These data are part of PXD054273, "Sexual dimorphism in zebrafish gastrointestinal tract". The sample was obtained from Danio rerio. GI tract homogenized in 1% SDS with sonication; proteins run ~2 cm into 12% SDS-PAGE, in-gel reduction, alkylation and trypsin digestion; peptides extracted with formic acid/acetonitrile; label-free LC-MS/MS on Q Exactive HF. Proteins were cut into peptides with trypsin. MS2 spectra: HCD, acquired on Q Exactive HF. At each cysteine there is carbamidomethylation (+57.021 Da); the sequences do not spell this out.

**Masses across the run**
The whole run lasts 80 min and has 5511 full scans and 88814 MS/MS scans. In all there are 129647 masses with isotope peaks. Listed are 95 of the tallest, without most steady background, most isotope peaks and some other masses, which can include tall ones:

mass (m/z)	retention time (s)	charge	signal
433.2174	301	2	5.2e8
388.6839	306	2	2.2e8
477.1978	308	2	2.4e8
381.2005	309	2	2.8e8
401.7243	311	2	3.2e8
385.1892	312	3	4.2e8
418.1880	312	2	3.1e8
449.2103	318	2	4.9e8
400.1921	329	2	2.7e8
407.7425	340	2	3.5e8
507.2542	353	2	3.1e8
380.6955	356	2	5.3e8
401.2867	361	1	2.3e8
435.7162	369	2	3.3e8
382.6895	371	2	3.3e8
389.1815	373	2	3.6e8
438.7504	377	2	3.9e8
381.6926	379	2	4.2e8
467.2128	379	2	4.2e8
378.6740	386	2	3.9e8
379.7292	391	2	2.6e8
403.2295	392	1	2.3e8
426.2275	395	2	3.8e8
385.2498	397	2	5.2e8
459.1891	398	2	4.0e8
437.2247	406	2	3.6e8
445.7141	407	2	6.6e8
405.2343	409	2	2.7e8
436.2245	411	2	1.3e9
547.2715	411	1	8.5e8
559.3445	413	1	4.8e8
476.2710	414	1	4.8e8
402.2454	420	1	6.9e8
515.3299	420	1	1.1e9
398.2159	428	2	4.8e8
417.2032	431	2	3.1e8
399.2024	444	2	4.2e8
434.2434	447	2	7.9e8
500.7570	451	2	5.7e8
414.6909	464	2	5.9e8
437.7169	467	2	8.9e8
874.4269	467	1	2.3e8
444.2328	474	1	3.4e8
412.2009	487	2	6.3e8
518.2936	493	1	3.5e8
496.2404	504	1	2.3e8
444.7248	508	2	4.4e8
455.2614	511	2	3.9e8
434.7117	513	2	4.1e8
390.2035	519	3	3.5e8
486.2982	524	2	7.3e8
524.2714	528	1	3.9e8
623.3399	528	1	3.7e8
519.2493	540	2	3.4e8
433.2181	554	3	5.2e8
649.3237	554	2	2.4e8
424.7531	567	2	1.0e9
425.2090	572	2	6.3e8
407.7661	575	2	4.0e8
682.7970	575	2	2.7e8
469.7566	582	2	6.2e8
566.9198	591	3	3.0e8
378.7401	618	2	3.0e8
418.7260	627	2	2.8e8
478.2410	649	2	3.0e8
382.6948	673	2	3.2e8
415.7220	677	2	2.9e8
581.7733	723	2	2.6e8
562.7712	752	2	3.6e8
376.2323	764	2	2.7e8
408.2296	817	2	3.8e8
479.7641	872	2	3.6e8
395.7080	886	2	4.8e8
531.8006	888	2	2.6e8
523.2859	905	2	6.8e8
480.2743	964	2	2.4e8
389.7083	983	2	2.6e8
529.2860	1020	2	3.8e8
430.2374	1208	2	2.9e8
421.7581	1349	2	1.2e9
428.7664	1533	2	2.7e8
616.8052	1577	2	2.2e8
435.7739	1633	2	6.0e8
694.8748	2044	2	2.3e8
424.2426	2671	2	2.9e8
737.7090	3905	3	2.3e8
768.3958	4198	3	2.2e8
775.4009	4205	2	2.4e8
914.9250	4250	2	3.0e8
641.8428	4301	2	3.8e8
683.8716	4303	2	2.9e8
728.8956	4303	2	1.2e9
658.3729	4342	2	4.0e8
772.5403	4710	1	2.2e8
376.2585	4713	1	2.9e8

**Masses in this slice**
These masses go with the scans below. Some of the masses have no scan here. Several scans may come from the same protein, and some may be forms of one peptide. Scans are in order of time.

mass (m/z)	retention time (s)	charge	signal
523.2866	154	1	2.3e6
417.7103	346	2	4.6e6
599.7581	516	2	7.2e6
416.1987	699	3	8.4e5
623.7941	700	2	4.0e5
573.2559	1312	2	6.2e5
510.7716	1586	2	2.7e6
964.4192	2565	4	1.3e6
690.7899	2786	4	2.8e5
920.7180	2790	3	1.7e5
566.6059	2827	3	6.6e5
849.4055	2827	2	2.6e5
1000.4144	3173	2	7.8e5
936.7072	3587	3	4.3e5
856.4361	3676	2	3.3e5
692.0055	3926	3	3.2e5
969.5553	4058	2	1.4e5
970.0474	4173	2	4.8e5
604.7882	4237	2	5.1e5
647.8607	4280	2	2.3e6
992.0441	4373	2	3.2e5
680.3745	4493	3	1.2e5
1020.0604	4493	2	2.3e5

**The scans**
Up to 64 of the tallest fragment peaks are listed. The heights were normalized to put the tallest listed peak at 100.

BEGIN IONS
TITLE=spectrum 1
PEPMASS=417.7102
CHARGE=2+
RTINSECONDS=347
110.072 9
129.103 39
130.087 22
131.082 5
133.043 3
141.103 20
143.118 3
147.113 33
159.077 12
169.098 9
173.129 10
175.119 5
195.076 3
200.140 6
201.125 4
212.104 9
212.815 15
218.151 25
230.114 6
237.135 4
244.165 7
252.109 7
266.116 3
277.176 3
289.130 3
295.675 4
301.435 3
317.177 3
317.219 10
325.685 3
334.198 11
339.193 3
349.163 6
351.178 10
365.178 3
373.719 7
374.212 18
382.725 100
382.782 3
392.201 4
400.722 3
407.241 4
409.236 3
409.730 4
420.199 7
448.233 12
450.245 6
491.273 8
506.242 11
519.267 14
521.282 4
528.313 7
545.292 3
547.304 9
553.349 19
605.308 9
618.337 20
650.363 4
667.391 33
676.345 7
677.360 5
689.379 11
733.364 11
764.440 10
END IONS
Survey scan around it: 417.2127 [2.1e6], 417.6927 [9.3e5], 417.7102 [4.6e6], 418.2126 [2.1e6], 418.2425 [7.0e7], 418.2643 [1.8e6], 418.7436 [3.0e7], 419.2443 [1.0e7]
Top hit: TGAVCQAK
Probability: 99%
Interpreted peaks: 147.113 [y1+]; 218.151 [y2+]; 506.242 [y4+]; 605.308 [y5+]; 676.345 [y6+]; 733.364 [y7+]; 159.077 [b2+]; 230.114 [b3+]; 129.103 [y1-H2O+]; 130.087 [y1-NH3+]; 200.140 [y2-H2O+]; 201.125 [y2-NH3+]; 212.104 [b3-H2O+]; 131.082 [a2+]; 133.043 [imm. C(cam)]

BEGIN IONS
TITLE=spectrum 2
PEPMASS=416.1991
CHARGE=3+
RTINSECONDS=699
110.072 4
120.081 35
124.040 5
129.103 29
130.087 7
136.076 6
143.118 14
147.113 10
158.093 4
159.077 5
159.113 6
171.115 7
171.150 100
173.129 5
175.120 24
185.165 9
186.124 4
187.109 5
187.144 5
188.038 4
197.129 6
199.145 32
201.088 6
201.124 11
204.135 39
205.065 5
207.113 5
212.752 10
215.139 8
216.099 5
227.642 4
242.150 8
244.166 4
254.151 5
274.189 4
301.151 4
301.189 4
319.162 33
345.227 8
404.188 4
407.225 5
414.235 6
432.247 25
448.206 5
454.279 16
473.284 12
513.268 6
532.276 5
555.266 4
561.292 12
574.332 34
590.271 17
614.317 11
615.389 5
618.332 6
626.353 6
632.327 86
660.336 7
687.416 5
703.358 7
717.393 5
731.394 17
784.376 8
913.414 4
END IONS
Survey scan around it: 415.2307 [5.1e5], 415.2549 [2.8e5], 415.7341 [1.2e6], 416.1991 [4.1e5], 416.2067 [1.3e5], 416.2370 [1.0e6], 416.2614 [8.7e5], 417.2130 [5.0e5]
Top hit: FSVETQNEHR
Probability: 60%
Other possibilities: SANSNEGPGLDGK with an M+1 precursor 20%
Different peptides fit this precursor.
Interpreted peaks for the first candidate: 175.120 [y1+]; 555.266 [y4+]; 784.376 [y6+]; 913.414 [y7+]; 158.093 [y1-NH3+]; 448.206 [y7-H2O++]; 207.113 [a2+]; 110.072 [imm. H]; 120.081 [imm. F]

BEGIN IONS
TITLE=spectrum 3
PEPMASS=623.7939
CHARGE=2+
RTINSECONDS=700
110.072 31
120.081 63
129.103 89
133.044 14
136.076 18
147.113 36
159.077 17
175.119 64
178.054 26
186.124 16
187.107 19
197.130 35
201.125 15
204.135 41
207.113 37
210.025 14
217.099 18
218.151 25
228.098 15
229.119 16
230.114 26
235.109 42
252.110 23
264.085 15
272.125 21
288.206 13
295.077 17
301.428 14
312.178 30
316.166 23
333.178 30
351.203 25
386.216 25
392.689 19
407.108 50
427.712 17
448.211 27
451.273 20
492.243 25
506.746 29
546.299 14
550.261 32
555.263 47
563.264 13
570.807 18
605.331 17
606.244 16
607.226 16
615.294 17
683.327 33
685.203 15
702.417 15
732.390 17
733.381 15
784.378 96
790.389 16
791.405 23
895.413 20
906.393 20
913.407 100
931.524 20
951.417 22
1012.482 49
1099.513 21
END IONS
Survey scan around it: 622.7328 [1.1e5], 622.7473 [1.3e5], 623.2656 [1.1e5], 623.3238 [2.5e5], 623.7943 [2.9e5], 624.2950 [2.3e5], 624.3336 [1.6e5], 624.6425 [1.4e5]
Top hit: FSVETQNEHR
Probability: 99%
Interpreted peaks: 175.119 [y1+]; 312.178 [y2+]; 555.263 [y4+]; 683.327 [y5+]; 784.378 [y6+]; 392.689 [y6++]; 913.407 [y7+]; 1012.482 [y8+]; 506.746 [y8++]; 1099.513 [y9+]; 550.261 [y9++]; 235.109 [b2+]; 895.413 [y7-H2O+]; 448.211 [y7-H2O++]; 217.099 [b2-H2O+]; 316.166 [b3-H2O+]; 207.113 [a2+]; 187.107 [int SV]; 201.125 [int VE-CO]; 229.119 [int VE]; 230.114 [int TQ]; 110.072 [imm. H]; 120.081 [imm. F]

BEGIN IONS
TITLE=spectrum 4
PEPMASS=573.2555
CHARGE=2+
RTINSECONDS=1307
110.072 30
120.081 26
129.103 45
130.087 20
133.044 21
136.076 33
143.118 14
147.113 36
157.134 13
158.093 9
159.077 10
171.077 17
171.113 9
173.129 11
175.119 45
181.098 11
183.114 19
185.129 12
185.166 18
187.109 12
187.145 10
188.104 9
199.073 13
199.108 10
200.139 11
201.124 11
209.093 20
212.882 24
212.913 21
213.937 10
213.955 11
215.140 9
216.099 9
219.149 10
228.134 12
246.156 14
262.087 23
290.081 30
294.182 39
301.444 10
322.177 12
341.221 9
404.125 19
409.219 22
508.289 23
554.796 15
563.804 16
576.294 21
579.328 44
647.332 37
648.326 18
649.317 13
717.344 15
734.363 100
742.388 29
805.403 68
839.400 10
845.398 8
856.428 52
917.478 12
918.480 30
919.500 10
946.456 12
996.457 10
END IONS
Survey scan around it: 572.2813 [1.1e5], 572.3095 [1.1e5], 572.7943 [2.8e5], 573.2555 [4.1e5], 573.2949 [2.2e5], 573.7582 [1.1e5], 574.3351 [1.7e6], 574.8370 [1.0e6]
Top hit: CENYAVYAR
Probability: 99%
Interpreted peaks: 175.119 [y1+]; 246.156 [y2+]; 409.219 [y3+]; 508.289 [y4+]; 579.328 [y5+]; 742.388 [y6+]; 856.428 [y7+]; 290.081 [b2+]; 404.125 [b3+]; 158.093 [y1-NH3+]; 839.400 [y7-NH3+]; 133.044 [a1+]; 262.087 [a2+]; 136.076 [imm. Y]

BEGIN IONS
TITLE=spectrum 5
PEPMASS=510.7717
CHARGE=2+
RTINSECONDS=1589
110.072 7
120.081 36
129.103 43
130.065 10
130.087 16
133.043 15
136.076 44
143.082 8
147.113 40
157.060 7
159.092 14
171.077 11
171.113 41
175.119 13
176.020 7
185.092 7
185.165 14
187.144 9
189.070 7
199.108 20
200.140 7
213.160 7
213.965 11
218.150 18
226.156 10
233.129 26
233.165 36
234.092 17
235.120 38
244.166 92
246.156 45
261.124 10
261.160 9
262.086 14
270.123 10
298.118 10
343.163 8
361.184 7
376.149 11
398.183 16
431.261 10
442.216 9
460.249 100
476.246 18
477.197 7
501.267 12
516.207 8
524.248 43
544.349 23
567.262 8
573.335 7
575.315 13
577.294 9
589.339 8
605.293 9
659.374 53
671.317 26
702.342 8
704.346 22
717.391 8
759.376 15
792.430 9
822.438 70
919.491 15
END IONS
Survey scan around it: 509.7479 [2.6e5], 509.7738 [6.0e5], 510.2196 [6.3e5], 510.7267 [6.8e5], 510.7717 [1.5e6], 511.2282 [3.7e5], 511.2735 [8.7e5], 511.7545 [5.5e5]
Top hit: TPYDINVAK
Probability: 99%
Interpreted peaks: 147.113 [y1+]; 218.150 [y2+]; 431.261 [y4+]; 544.349 [y5+]; 659.374 [y6+]; 822.438 [y7+]; 919.491 [y8+]; 460.249 [y8++]; 199.108 [b2+]; 477.197 [b4+]; 129.103 [y1-H2O+]; 130.087 [y1-NH3+]; 200.140 [y2-H2O+]; 171.113 [a2+]; 343.163 [int DIN]; 376.149 [int PYD]; 136.076 [imm. Y]

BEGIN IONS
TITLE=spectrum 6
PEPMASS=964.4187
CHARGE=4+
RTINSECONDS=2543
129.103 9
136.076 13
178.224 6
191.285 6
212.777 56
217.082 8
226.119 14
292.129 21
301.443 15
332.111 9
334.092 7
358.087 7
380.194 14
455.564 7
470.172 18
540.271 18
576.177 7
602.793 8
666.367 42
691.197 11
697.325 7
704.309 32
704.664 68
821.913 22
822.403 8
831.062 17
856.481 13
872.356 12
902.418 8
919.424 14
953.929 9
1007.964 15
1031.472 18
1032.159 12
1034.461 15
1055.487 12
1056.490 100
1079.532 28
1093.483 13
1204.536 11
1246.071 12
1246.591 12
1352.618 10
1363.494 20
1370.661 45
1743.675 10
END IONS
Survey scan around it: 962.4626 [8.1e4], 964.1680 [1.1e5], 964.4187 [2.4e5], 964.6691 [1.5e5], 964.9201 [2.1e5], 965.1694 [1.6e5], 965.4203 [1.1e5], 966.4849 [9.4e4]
Top hit: TDDDEDATCKPDPGPQPPCDPVLEGEVSKPENCGK with an M+1 precursor
Probability: 90%
Interpreted peaks: 704.309 [y6+]; 919.424 [y8+]; 602.793 [y11++]; 821.913 [y15++]; 1007.964 [y18++]; 1056.490 [y19++]; 704.664 [y19+++]; 1246.071 [y23++]; 831.062 [y23+++]; 1031.472 [y28+++]; 1093.483 [y30+++]; 217.082 [b2+]; 332.111 [b3+]; 576.177 [b5+]; 691.197 [b6+]; 1363.494 [b12+]; 129.103 [y1-H2O+]; 902.418 [y8-NH3+]; 226.119 [int PQ]; 380.194 [int PGPQ]; 470.172 [int PPCD]

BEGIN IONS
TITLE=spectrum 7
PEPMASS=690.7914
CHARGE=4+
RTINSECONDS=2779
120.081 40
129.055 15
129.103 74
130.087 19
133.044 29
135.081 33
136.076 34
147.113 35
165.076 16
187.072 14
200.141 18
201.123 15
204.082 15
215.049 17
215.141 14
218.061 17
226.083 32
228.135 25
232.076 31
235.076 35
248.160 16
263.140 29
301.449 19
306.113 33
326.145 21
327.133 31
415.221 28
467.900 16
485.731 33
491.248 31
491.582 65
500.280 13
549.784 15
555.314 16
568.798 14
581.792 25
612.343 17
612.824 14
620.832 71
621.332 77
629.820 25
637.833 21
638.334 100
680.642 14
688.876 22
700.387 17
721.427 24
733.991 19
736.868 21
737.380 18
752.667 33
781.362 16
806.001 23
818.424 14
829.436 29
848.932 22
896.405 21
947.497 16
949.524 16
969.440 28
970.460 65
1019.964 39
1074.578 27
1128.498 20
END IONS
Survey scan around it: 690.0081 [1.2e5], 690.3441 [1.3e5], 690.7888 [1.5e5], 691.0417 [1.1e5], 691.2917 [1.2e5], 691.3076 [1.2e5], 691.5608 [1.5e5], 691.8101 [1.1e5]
Top hit: ENTCGCTFNDHYYKPGEEFYTK
Probability: 90%
Interpreted peaks: 147.113 [y1+]; 248.160 [y2+]; 970.460 [y8+]; 485.731 [y8++]; 549.784 [y9++]; 781.362 [y12++]; 969.440 [y15++]; 1019.964 [y16++]; 1128.498 [y18++]; 752.667 [y18+++]; 806.001 [y19+++]; 129.103 [y1-H2O+]; 130.087 [y1-NH3+]; 226.083 [b2-H2O+]; 327.133 [b3-H2O+]; 120.081 [imm. F]; 133.044 [imm. C(cam)]; 136.076 [imm. Y]

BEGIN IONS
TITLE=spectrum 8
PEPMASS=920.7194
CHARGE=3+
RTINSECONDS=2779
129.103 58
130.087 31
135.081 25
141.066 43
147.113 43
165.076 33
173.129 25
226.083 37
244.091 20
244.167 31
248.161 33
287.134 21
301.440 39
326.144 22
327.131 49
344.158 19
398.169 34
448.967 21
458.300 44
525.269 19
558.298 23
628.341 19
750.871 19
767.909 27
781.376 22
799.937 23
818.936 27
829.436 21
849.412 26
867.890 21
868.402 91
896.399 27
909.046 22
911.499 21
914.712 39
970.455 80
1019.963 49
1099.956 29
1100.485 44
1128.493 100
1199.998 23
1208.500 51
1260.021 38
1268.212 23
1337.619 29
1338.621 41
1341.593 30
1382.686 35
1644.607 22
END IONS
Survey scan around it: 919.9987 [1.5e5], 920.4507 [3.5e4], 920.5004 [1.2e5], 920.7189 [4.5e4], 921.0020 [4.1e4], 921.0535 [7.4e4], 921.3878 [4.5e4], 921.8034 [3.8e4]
Same neutral mass as scan 7, in a different charge state and at about the same time. Shared peaks include scan 7's y1+, y2+, y8+, y12++, y16++ and y18++.
Top hit: ENTCGCTFNDHYYKPGEEFYTK
Probability: 90%
Interpreted peaks: 147.113 [y1+]; 248.161 [y2+]; 558.298 [y4+]; 970.455 [y8+]; 781.376 [y12++]; 1019.963 [y16++]; 1099.956 [y17++]; 1128.493 [y18++]; 1208.500 [y19++]; 244.091 [b2+]; 129.103 [y1-H2O+]; 130.087 [y1-NH3+]; 1199.998 [y19-NH3++]; 226.083 [b2-H2O+]; 327.131 [b3-H2O+]; 1644.607 [b13-H2O+]; 914.712 [precursor-H2O+++]

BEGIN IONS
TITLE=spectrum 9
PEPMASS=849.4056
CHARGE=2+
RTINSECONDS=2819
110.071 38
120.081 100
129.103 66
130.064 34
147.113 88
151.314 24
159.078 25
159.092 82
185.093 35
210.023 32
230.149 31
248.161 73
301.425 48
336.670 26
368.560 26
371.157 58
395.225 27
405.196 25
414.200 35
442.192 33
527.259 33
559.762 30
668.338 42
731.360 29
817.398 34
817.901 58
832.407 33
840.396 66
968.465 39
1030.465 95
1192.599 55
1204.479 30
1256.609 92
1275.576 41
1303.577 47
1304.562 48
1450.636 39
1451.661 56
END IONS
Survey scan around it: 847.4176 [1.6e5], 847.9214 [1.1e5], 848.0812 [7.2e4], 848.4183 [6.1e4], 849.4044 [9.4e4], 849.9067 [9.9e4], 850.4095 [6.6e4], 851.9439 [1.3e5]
Top hit: NNNYRPVGDSWFTK
Probability: 90%
Interpreted peaks: 147.113 [y1+]; 248.161 [y2+]; 395.225 [y3+]; 668.338 [y5+]; 840.396 [y7+]; 1192.599 [y10+]; 1030.465 [b9+]; 1303.577 [b11+]; 1450.636 [b12+]; 129.103 [y1-H2O+]; 230.149 [y2-H2O+]; 1275.576 [a11+]; 120.081 [imm. F]; 159.092 [imm. W]

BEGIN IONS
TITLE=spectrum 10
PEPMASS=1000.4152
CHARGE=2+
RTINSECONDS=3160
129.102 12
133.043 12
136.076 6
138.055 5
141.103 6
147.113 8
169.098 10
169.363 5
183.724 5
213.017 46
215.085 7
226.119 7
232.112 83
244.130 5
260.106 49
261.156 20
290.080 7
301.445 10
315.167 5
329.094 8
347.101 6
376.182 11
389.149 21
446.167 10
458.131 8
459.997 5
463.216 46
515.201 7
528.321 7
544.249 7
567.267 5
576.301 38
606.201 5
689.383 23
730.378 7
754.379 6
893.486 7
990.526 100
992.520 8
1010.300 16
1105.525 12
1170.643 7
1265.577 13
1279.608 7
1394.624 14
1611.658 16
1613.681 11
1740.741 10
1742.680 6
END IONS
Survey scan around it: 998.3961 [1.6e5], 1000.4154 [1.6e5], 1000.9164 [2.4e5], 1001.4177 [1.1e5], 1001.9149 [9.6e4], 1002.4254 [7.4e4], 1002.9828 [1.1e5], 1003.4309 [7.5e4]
Top hit: CVEGCECDPGFILSDNK
Probability: 99%
Interpreted peaks: 147.113 [y1+]; 261.156 [y2+]; 376.182 [y3+]; 463.216 [y4+]; 576.301 [y5+]; 689.383 [y6+]; 990.526 [y9+]; 1265.577 [y11+]; 1394.624 [y12+]; 1740.741 [y15+]; 260.106 [b2+]; 389.149 [b3+]; 446.167 [b4+]; 606.201 [b5+]; 1010.300 [b8+]; 129.102 [y1-H2O+]; 244.130 [y2-NH3+]; 133.043 [a1+]; 232.112 [a2+]; 290.080 [int CE]; 329.094 [int EGC-H2O]; 347.101 [int EGC]; 528.321 [int PGFIL]

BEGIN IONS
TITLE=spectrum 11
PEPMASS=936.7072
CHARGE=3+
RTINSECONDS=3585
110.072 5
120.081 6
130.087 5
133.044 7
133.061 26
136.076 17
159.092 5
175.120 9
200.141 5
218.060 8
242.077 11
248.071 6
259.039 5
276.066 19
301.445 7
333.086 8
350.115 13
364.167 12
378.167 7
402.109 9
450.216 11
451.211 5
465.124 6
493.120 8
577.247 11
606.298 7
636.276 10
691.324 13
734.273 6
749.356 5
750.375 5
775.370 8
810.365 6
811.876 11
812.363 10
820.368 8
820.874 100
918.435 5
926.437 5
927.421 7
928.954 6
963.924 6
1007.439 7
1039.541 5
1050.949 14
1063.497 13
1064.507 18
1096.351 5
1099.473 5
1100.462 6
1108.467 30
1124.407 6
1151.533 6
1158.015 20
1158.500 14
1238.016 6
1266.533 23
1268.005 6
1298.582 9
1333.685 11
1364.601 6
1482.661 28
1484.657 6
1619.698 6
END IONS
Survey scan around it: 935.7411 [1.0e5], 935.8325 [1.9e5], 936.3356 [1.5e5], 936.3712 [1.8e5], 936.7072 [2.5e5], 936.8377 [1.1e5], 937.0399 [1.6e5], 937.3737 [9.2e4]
Top hit: DCGCVDSSGSYHPVDESWYLEGCK with an M+1 precursor
Probability: 90%
Interpreted peaks: 364.167 [y3+]; 606.298 [y5+]; 1482.661 [y12+]; 810.365 [y13++]; 963.924 [y16++]; 1007.439 [y17++]; 1050.949 [y18++]; 1108.467 [y19++]; 1158.015 [y20++]; 1238.016 [y21++]; 1266.533 [y22++]; 276.066 [b2+]; 333.086 [b3+]; 493.120 [b4+]; 130.087 [y1-NH3+]; 1099.473 [y19-H2O++]; 248.071 [a2+]; 465.124 [a4+]; 110.072 [imm. H]; 133.044 [imm. C(cam)]; 136.076 [imm. Y]; 159.092 [imm. W]

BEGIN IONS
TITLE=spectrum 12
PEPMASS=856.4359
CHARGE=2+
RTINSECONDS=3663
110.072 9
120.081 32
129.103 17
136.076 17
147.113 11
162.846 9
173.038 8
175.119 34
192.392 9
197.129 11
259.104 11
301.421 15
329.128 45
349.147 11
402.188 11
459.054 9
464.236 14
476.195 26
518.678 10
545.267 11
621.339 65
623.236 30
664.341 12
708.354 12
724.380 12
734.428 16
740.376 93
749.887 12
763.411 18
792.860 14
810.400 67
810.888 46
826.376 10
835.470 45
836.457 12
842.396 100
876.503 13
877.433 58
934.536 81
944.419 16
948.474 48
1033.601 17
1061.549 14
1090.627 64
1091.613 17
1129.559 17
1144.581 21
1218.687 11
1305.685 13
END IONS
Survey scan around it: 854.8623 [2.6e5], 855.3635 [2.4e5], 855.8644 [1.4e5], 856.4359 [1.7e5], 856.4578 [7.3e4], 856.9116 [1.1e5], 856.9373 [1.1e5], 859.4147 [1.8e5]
Top hit: FDGSSQGVVTLPSVYR
Probability: 99%
Interpreted peaks: 175.119 [y1+]; 621.339 [y5+]; 734.428 [y6+]; 835.470 [y7+]; 934.536 [y8+]; 1033.601 [y9+]; 1090.627 [y10+]; 1218.687 [y11+]; 120.081 [imm. F]; 136.076 [imm. Y]

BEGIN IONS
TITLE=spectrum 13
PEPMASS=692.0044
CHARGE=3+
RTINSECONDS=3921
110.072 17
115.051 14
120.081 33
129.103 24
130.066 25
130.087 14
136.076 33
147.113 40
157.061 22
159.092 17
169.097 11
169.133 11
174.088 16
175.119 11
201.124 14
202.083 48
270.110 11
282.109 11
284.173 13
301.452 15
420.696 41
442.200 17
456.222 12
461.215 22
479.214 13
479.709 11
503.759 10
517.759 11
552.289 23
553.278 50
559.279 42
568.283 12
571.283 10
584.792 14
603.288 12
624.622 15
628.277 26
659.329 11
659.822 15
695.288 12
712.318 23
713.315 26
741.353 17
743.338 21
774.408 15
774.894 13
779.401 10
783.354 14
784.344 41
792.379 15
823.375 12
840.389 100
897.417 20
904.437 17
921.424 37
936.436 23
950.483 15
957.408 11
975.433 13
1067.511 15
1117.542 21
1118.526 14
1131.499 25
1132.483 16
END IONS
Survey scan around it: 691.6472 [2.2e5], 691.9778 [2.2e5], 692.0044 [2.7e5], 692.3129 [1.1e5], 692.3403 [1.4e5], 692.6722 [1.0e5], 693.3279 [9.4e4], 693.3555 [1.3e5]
Top hit: FDGVHHVEITVPGDYFNK
Probability: 90%
Interpreted peaks: 147.113 [y1+]; 571.283 [y4+]; 743.338 [y6+]; 840.389 [y7+]; 420.696 [y7++]; 792.379 [b7+]; 921.424 [b8+]; 461.215 [b8++]; 517.759 [b9++]; 568.283 [b10++]; 129.103 [y1-H2O+]; 130.087 [y1-NH3+]; 553.278 [y4-H2O+]; 1117.542 [b10-H2O+]; 559.279 [b10-H2O++]; 270.110 [int PGD]; 110.072 [imm. H]; 120.081 [imm. F]; 136.076 [imm. Y]

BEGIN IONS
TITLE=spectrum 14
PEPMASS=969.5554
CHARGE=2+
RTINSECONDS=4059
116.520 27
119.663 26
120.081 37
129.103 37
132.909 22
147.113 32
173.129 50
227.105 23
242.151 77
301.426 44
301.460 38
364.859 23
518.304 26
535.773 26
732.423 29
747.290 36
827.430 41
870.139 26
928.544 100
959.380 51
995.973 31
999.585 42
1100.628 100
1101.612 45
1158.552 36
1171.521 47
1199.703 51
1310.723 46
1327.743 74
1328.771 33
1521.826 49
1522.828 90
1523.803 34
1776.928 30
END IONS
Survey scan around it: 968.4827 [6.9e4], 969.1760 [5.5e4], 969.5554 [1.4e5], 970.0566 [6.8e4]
Top hit: IQVNGVQVTAPVTLSNGIK
Probability: 90%
Interpreted peaks: 147.113 [y1+]; 732.423 [y7+]; 928.544 [y9+]; 999.585 [y10+]; 1100.628 [y11+]; 1199.703 [y12+]; 1327.743 [y13+]; 242.151 [b2+]; 129.103 [y1-H2O+]; 1310.723 [y13-NH3+]

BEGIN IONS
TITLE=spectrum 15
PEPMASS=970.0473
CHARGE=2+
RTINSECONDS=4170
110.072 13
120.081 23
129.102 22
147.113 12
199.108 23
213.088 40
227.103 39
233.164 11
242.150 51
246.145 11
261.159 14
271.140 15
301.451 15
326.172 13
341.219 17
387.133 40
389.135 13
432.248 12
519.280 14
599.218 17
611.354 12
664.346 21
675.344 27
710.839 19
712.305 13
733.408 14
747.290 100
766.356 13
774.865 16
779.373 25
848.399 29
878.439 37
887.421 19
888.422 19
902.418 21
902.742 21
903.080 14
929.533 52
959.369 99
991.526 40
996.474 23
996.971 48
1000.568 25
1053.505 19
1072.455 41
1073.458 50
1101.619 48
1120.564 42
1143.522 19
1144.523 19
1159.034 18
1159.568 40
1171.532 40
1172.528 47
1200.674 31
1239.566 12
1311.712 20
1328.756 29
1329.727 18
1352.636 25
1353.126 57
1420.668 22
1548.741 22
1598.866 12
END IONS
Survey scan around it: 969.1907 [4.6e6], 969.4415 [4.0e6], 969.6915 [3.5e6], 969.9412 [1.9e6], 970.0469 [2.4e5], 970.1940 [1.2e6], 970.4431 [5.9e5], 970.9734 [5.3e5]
Compared with scan 14, this peptide measures about 0.98 Da heavier. The peaks in common include scan 14's b2+ and y1+. Moved by the same mass: that scan's y7+ to 733.408, y9+ to 929.533, y10+ to 1000.568, y11+ to 1101.619, y12+ to 1200.674.
Top hit: IQVNGVQVTAPVTLSN[Deamidated]GIK
Probability: 85%
Interpreted peaks: 147.113 [y1+]; 432.248 [y4+]; 519.280 [y5+]; 733.408 [y7+]; 929.533 [y9+]; 1000.568 [y10+]; 1101.619 [y11+]; 1200.674 [y12+]; 1328.756 [y13+]; 1598.866 [y16+]; 242.150 [b2+]; 341.219 [b3+]; 611.354 [b6+]; 129.102 [y1-H2O+]; 1311.712 [y13-NH3+]

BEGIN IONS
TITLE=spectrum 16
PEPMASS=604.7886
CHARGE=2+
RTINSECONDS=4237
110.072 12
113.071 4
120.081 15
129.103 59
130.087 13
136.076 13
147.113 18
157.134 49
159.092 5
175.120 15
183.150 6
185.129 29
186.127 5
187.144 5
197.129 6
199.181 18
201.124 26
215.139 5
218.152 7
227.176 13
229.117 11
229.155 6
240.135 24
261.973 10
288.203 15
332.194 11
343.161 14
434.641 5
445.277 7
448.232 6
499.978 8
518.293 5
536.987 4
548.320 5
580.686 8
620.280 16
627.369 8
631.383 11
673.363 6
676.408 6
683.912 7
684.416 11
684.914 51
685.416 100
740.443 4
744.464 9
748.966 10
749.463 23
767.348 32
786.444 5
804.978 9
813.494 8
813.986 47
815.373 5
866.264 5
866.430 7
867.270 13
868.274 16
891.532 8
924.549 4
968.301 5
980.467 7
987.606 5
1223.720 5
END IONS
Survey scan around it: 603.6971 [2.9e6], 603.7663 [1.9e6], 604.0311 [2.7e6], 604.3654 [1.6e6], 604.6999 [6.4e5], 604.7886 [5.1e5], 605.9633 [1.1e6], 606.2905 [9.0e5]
Top hit: DLNVFGDSWR
Probability: 99%
Interpreted peaks: 175.120 [y1+]; 448.232 [y3+]; 620.280 [y5+]; 767.348 [y6+]; 866.430 [y7+]; 980.467 [y8+]; 229.117 [b2+]; 343.161 [b3+]; 201.124 [a2+]; 120.081 [imm. F]; 159.092 [imm. W]

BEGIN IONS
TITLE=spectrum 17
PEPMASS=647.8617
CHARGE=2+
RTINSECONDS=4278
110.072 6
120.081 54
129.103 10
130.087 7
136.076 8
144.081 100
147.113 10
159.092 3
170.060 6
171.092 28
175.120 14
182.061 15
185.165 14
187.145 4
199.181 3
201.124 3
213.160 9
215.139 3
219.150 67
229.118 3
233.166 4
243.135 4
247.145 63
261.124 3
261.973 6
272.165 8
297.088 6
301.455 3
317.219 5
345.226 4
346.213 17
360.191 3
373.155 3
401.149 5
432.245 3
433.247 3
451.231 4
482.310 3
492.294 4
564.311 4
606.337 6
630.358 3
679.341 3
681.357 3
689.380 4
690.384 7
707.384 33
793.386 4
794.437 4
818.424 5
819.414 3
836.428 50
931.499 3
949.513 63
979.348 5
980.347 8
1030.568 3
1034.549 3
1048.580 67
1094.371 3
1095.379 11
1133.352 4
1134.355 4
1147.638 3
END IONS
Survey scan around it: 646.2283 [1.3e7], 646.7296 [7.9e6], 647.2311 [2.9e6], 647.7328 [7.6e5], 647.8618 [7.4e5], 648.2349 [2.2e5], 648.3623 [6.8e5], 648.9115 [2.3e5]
Top hit: FVVLETNFGLR
Probability: 99%
Interpreted peaks: 175.120 [y1+]; 345.226 [y3+]; 492.294 [y4+]; 606.337 [y5+]; 707.384 [y6+]; 836.428 [y7+]; 949.513 [y8+]; 1048.580 [y9+]; 247.145 [b2+]; 346.213 [b3+]; 818.424 [y7-H2O+]; 931.499 [y8-H2O+]; 1030.568 [y9-H2O+]; 219.150 [a2+]; 185.165 [int VL-CO]; 213.160 [int VL]; 215.139 [int LE-CO]; 243.135 [int LE]; 120.081 [imm. F]

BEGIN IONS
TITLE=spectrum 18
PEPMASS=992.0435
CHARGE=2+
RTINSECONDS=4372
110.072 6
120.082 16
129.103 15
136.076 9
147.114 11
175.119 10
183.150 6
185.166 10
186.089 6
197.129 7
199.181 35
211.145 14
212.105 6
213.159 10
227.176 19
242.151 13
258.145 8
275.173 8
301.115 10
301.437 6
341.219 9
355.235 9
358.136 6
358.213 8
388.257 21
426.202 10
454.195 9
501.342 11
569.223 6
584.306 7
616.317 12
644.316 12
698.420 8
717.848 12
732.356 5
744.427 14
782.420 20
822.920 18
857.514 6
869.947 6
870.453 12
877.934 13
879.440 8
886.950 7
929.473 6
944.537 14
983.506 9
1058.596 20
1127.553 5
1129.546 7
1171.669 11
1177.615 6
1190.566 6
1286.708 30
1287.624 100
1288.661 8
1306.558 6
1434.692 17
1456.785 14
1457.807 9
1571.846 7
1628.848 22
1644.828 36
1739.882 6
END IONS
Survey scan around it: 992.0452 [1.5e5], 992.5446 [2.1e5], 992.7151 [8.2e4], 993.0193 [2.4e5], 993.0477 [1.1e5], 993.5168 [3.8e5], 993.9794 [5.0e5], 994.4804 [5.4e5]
Top hit: IIQGDGIDLNSINEILQK
Probability: 99%
Interpreted peaks: 147.114 [y1+]; 275.173 [y2+]; 388.257 [y3+]; 501.342 [y4+]; 744.427 [y6+]; 857.514 [y7+]; 944.537 [y8+]; 1058.596 [y9+]; 1171.669 [y10+]; 1286.708 [y11+]; 1456.785 [y13+]; 1571.846 [y14+]; 1628.848 [y15+]; 227.176 [b2+]; 355.235 [b3+]; 584.306 [b6+]; 129.103 [y1-H2O+]; 258.145 [y2-NH3+]; 1739.882 [y16-NH3+]; 869.947 [y16-H2O++]; 870.453 [y16-NH3++]; 199.181 [a2+]; 301.115 [int QGD]; 358.136 [int QGDG]

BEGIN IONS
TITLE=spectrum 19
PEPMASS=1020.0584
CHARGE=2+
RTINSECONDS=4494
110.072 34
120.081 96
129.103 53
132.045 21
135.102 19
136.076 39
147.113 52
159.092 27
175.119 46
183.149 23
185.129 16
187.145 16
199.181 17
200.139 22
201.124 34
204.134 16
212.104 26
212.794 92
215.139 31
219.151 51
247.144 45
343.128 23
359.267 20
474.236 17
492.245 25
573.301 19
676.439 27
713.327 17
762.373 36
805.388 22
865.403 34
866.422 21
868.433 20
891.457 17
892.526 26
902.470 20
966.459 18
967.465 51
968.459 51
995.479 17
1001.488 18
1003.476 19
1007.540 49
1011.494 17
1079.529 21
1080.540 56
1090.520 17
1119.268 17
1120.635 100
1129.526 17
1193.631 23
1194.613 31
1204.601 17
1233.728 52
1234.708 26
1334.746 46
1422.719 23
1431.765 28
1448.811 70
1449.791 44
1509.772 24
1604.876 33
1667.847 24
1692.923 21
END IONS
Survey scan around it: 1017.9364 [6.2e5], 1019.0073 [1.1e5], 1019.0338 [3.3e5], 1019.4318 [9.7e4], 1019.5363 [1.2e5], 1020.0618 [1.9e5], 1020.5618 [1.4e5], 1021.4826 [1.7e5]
Top hit: VFTSGVNTILDTDFGLIVK
Probability: 99%
Interpreted peaks: 147.113 [y1+]; 359.267 [y3+]; 676.439 [y6+]; 892.526 [y8+]; 1007.540 [y9+]; 1120.635 [y10+]; 1233.728 [y11+]; 1334.746 [y12+]; 1448.811 [y13+]; 1604.876 [y15+]; 247.144 [b2+]; 492.245 [b5+]; 129.103 [y1-H2O+]; 1431.765 [y13-NH3+]; 474.236 [b5-H2O+]; 573.301 [b6-H2O+]; 902.470 [b9-NH3+]; 219.151 [a2+]; 120.081 [imm. F]

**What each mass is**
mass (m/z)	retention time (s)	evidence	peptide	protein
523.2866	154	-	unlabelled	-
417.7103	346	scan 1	TGAVCQAK	zanl
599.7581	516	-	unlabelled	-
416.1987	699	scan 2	FSVETQNEHR (uncertain)	zanl, if the peptide is right
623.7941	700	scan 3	FSVETQNEHR	zanl
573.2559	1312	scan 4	CENYAVYAR	zanl
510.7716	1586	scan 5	TPYDINVAK	zanl
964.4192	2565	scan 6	TDDDEDATCKPDPGPQPPCDPVLEGEVSKPENCGK with an M+1 precursor	zanl
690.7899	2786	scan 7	ENTCGCTFNDHYYKPGEEFYTK	zanl
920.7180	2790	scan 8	ENTCGCTFNDHYYKPGEEFYTK	zanl
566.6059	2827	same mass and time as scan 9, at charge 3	NNNYRPVGDSWFTK	zanl
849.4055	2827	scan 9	NNNYRPVGDSWFTK	zanl
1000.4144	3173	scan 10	CVEGCECDPGFILSDNK	zanl
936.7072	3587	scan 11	DCGCVDSSGSYHPVDESWYLEGCK with an M+1 precursor	zanl
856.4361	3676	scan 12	FDGSSQGVVTLPSVYR	zanl
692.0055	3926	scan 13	FDGVHHVEITVPGDYFNK	zanl
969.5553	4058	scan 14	IQVNGVQVTAPVTLSNGIK	zanl
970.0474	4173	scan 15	IQVNGVQVTAPVTLSN[Deamidated]GIK	zanl
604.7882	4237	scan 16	DLNVFGDSWR	zanl
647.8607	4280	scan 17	FVVLETNFGLR	zanl
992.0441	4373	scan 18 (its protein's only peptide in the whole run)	IIQGDGIDLNSINEILQK	nampt2 (rests on one peptide)
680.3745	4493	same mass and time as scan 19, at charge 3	VFTSGVNTILDTDFGLIVK	zanl
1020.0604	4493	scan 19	VFTSGVNTILDTDFGLIVK	zanl

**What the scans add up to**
- Scans 1, 3, 4, 5, 6, 7, 8, 9, 10, 11, 12, 13, 14, 15, 16, 17 and 19: 15 peptides of Zonadhesin, like isoform X1 (zanl, A0AC58FX22). These scans cover residues 2167-2201, 2815-2836, 3178-3194, 3200-3223, 3303-3312, 3341-3359, 3366-3376, 3591-3604, 3733-3741, 3744-3780, 4151-4166, 4194-4203, 4296-4304 and 4409-4416 of its 4556 residues. Scan 2 may belong here too.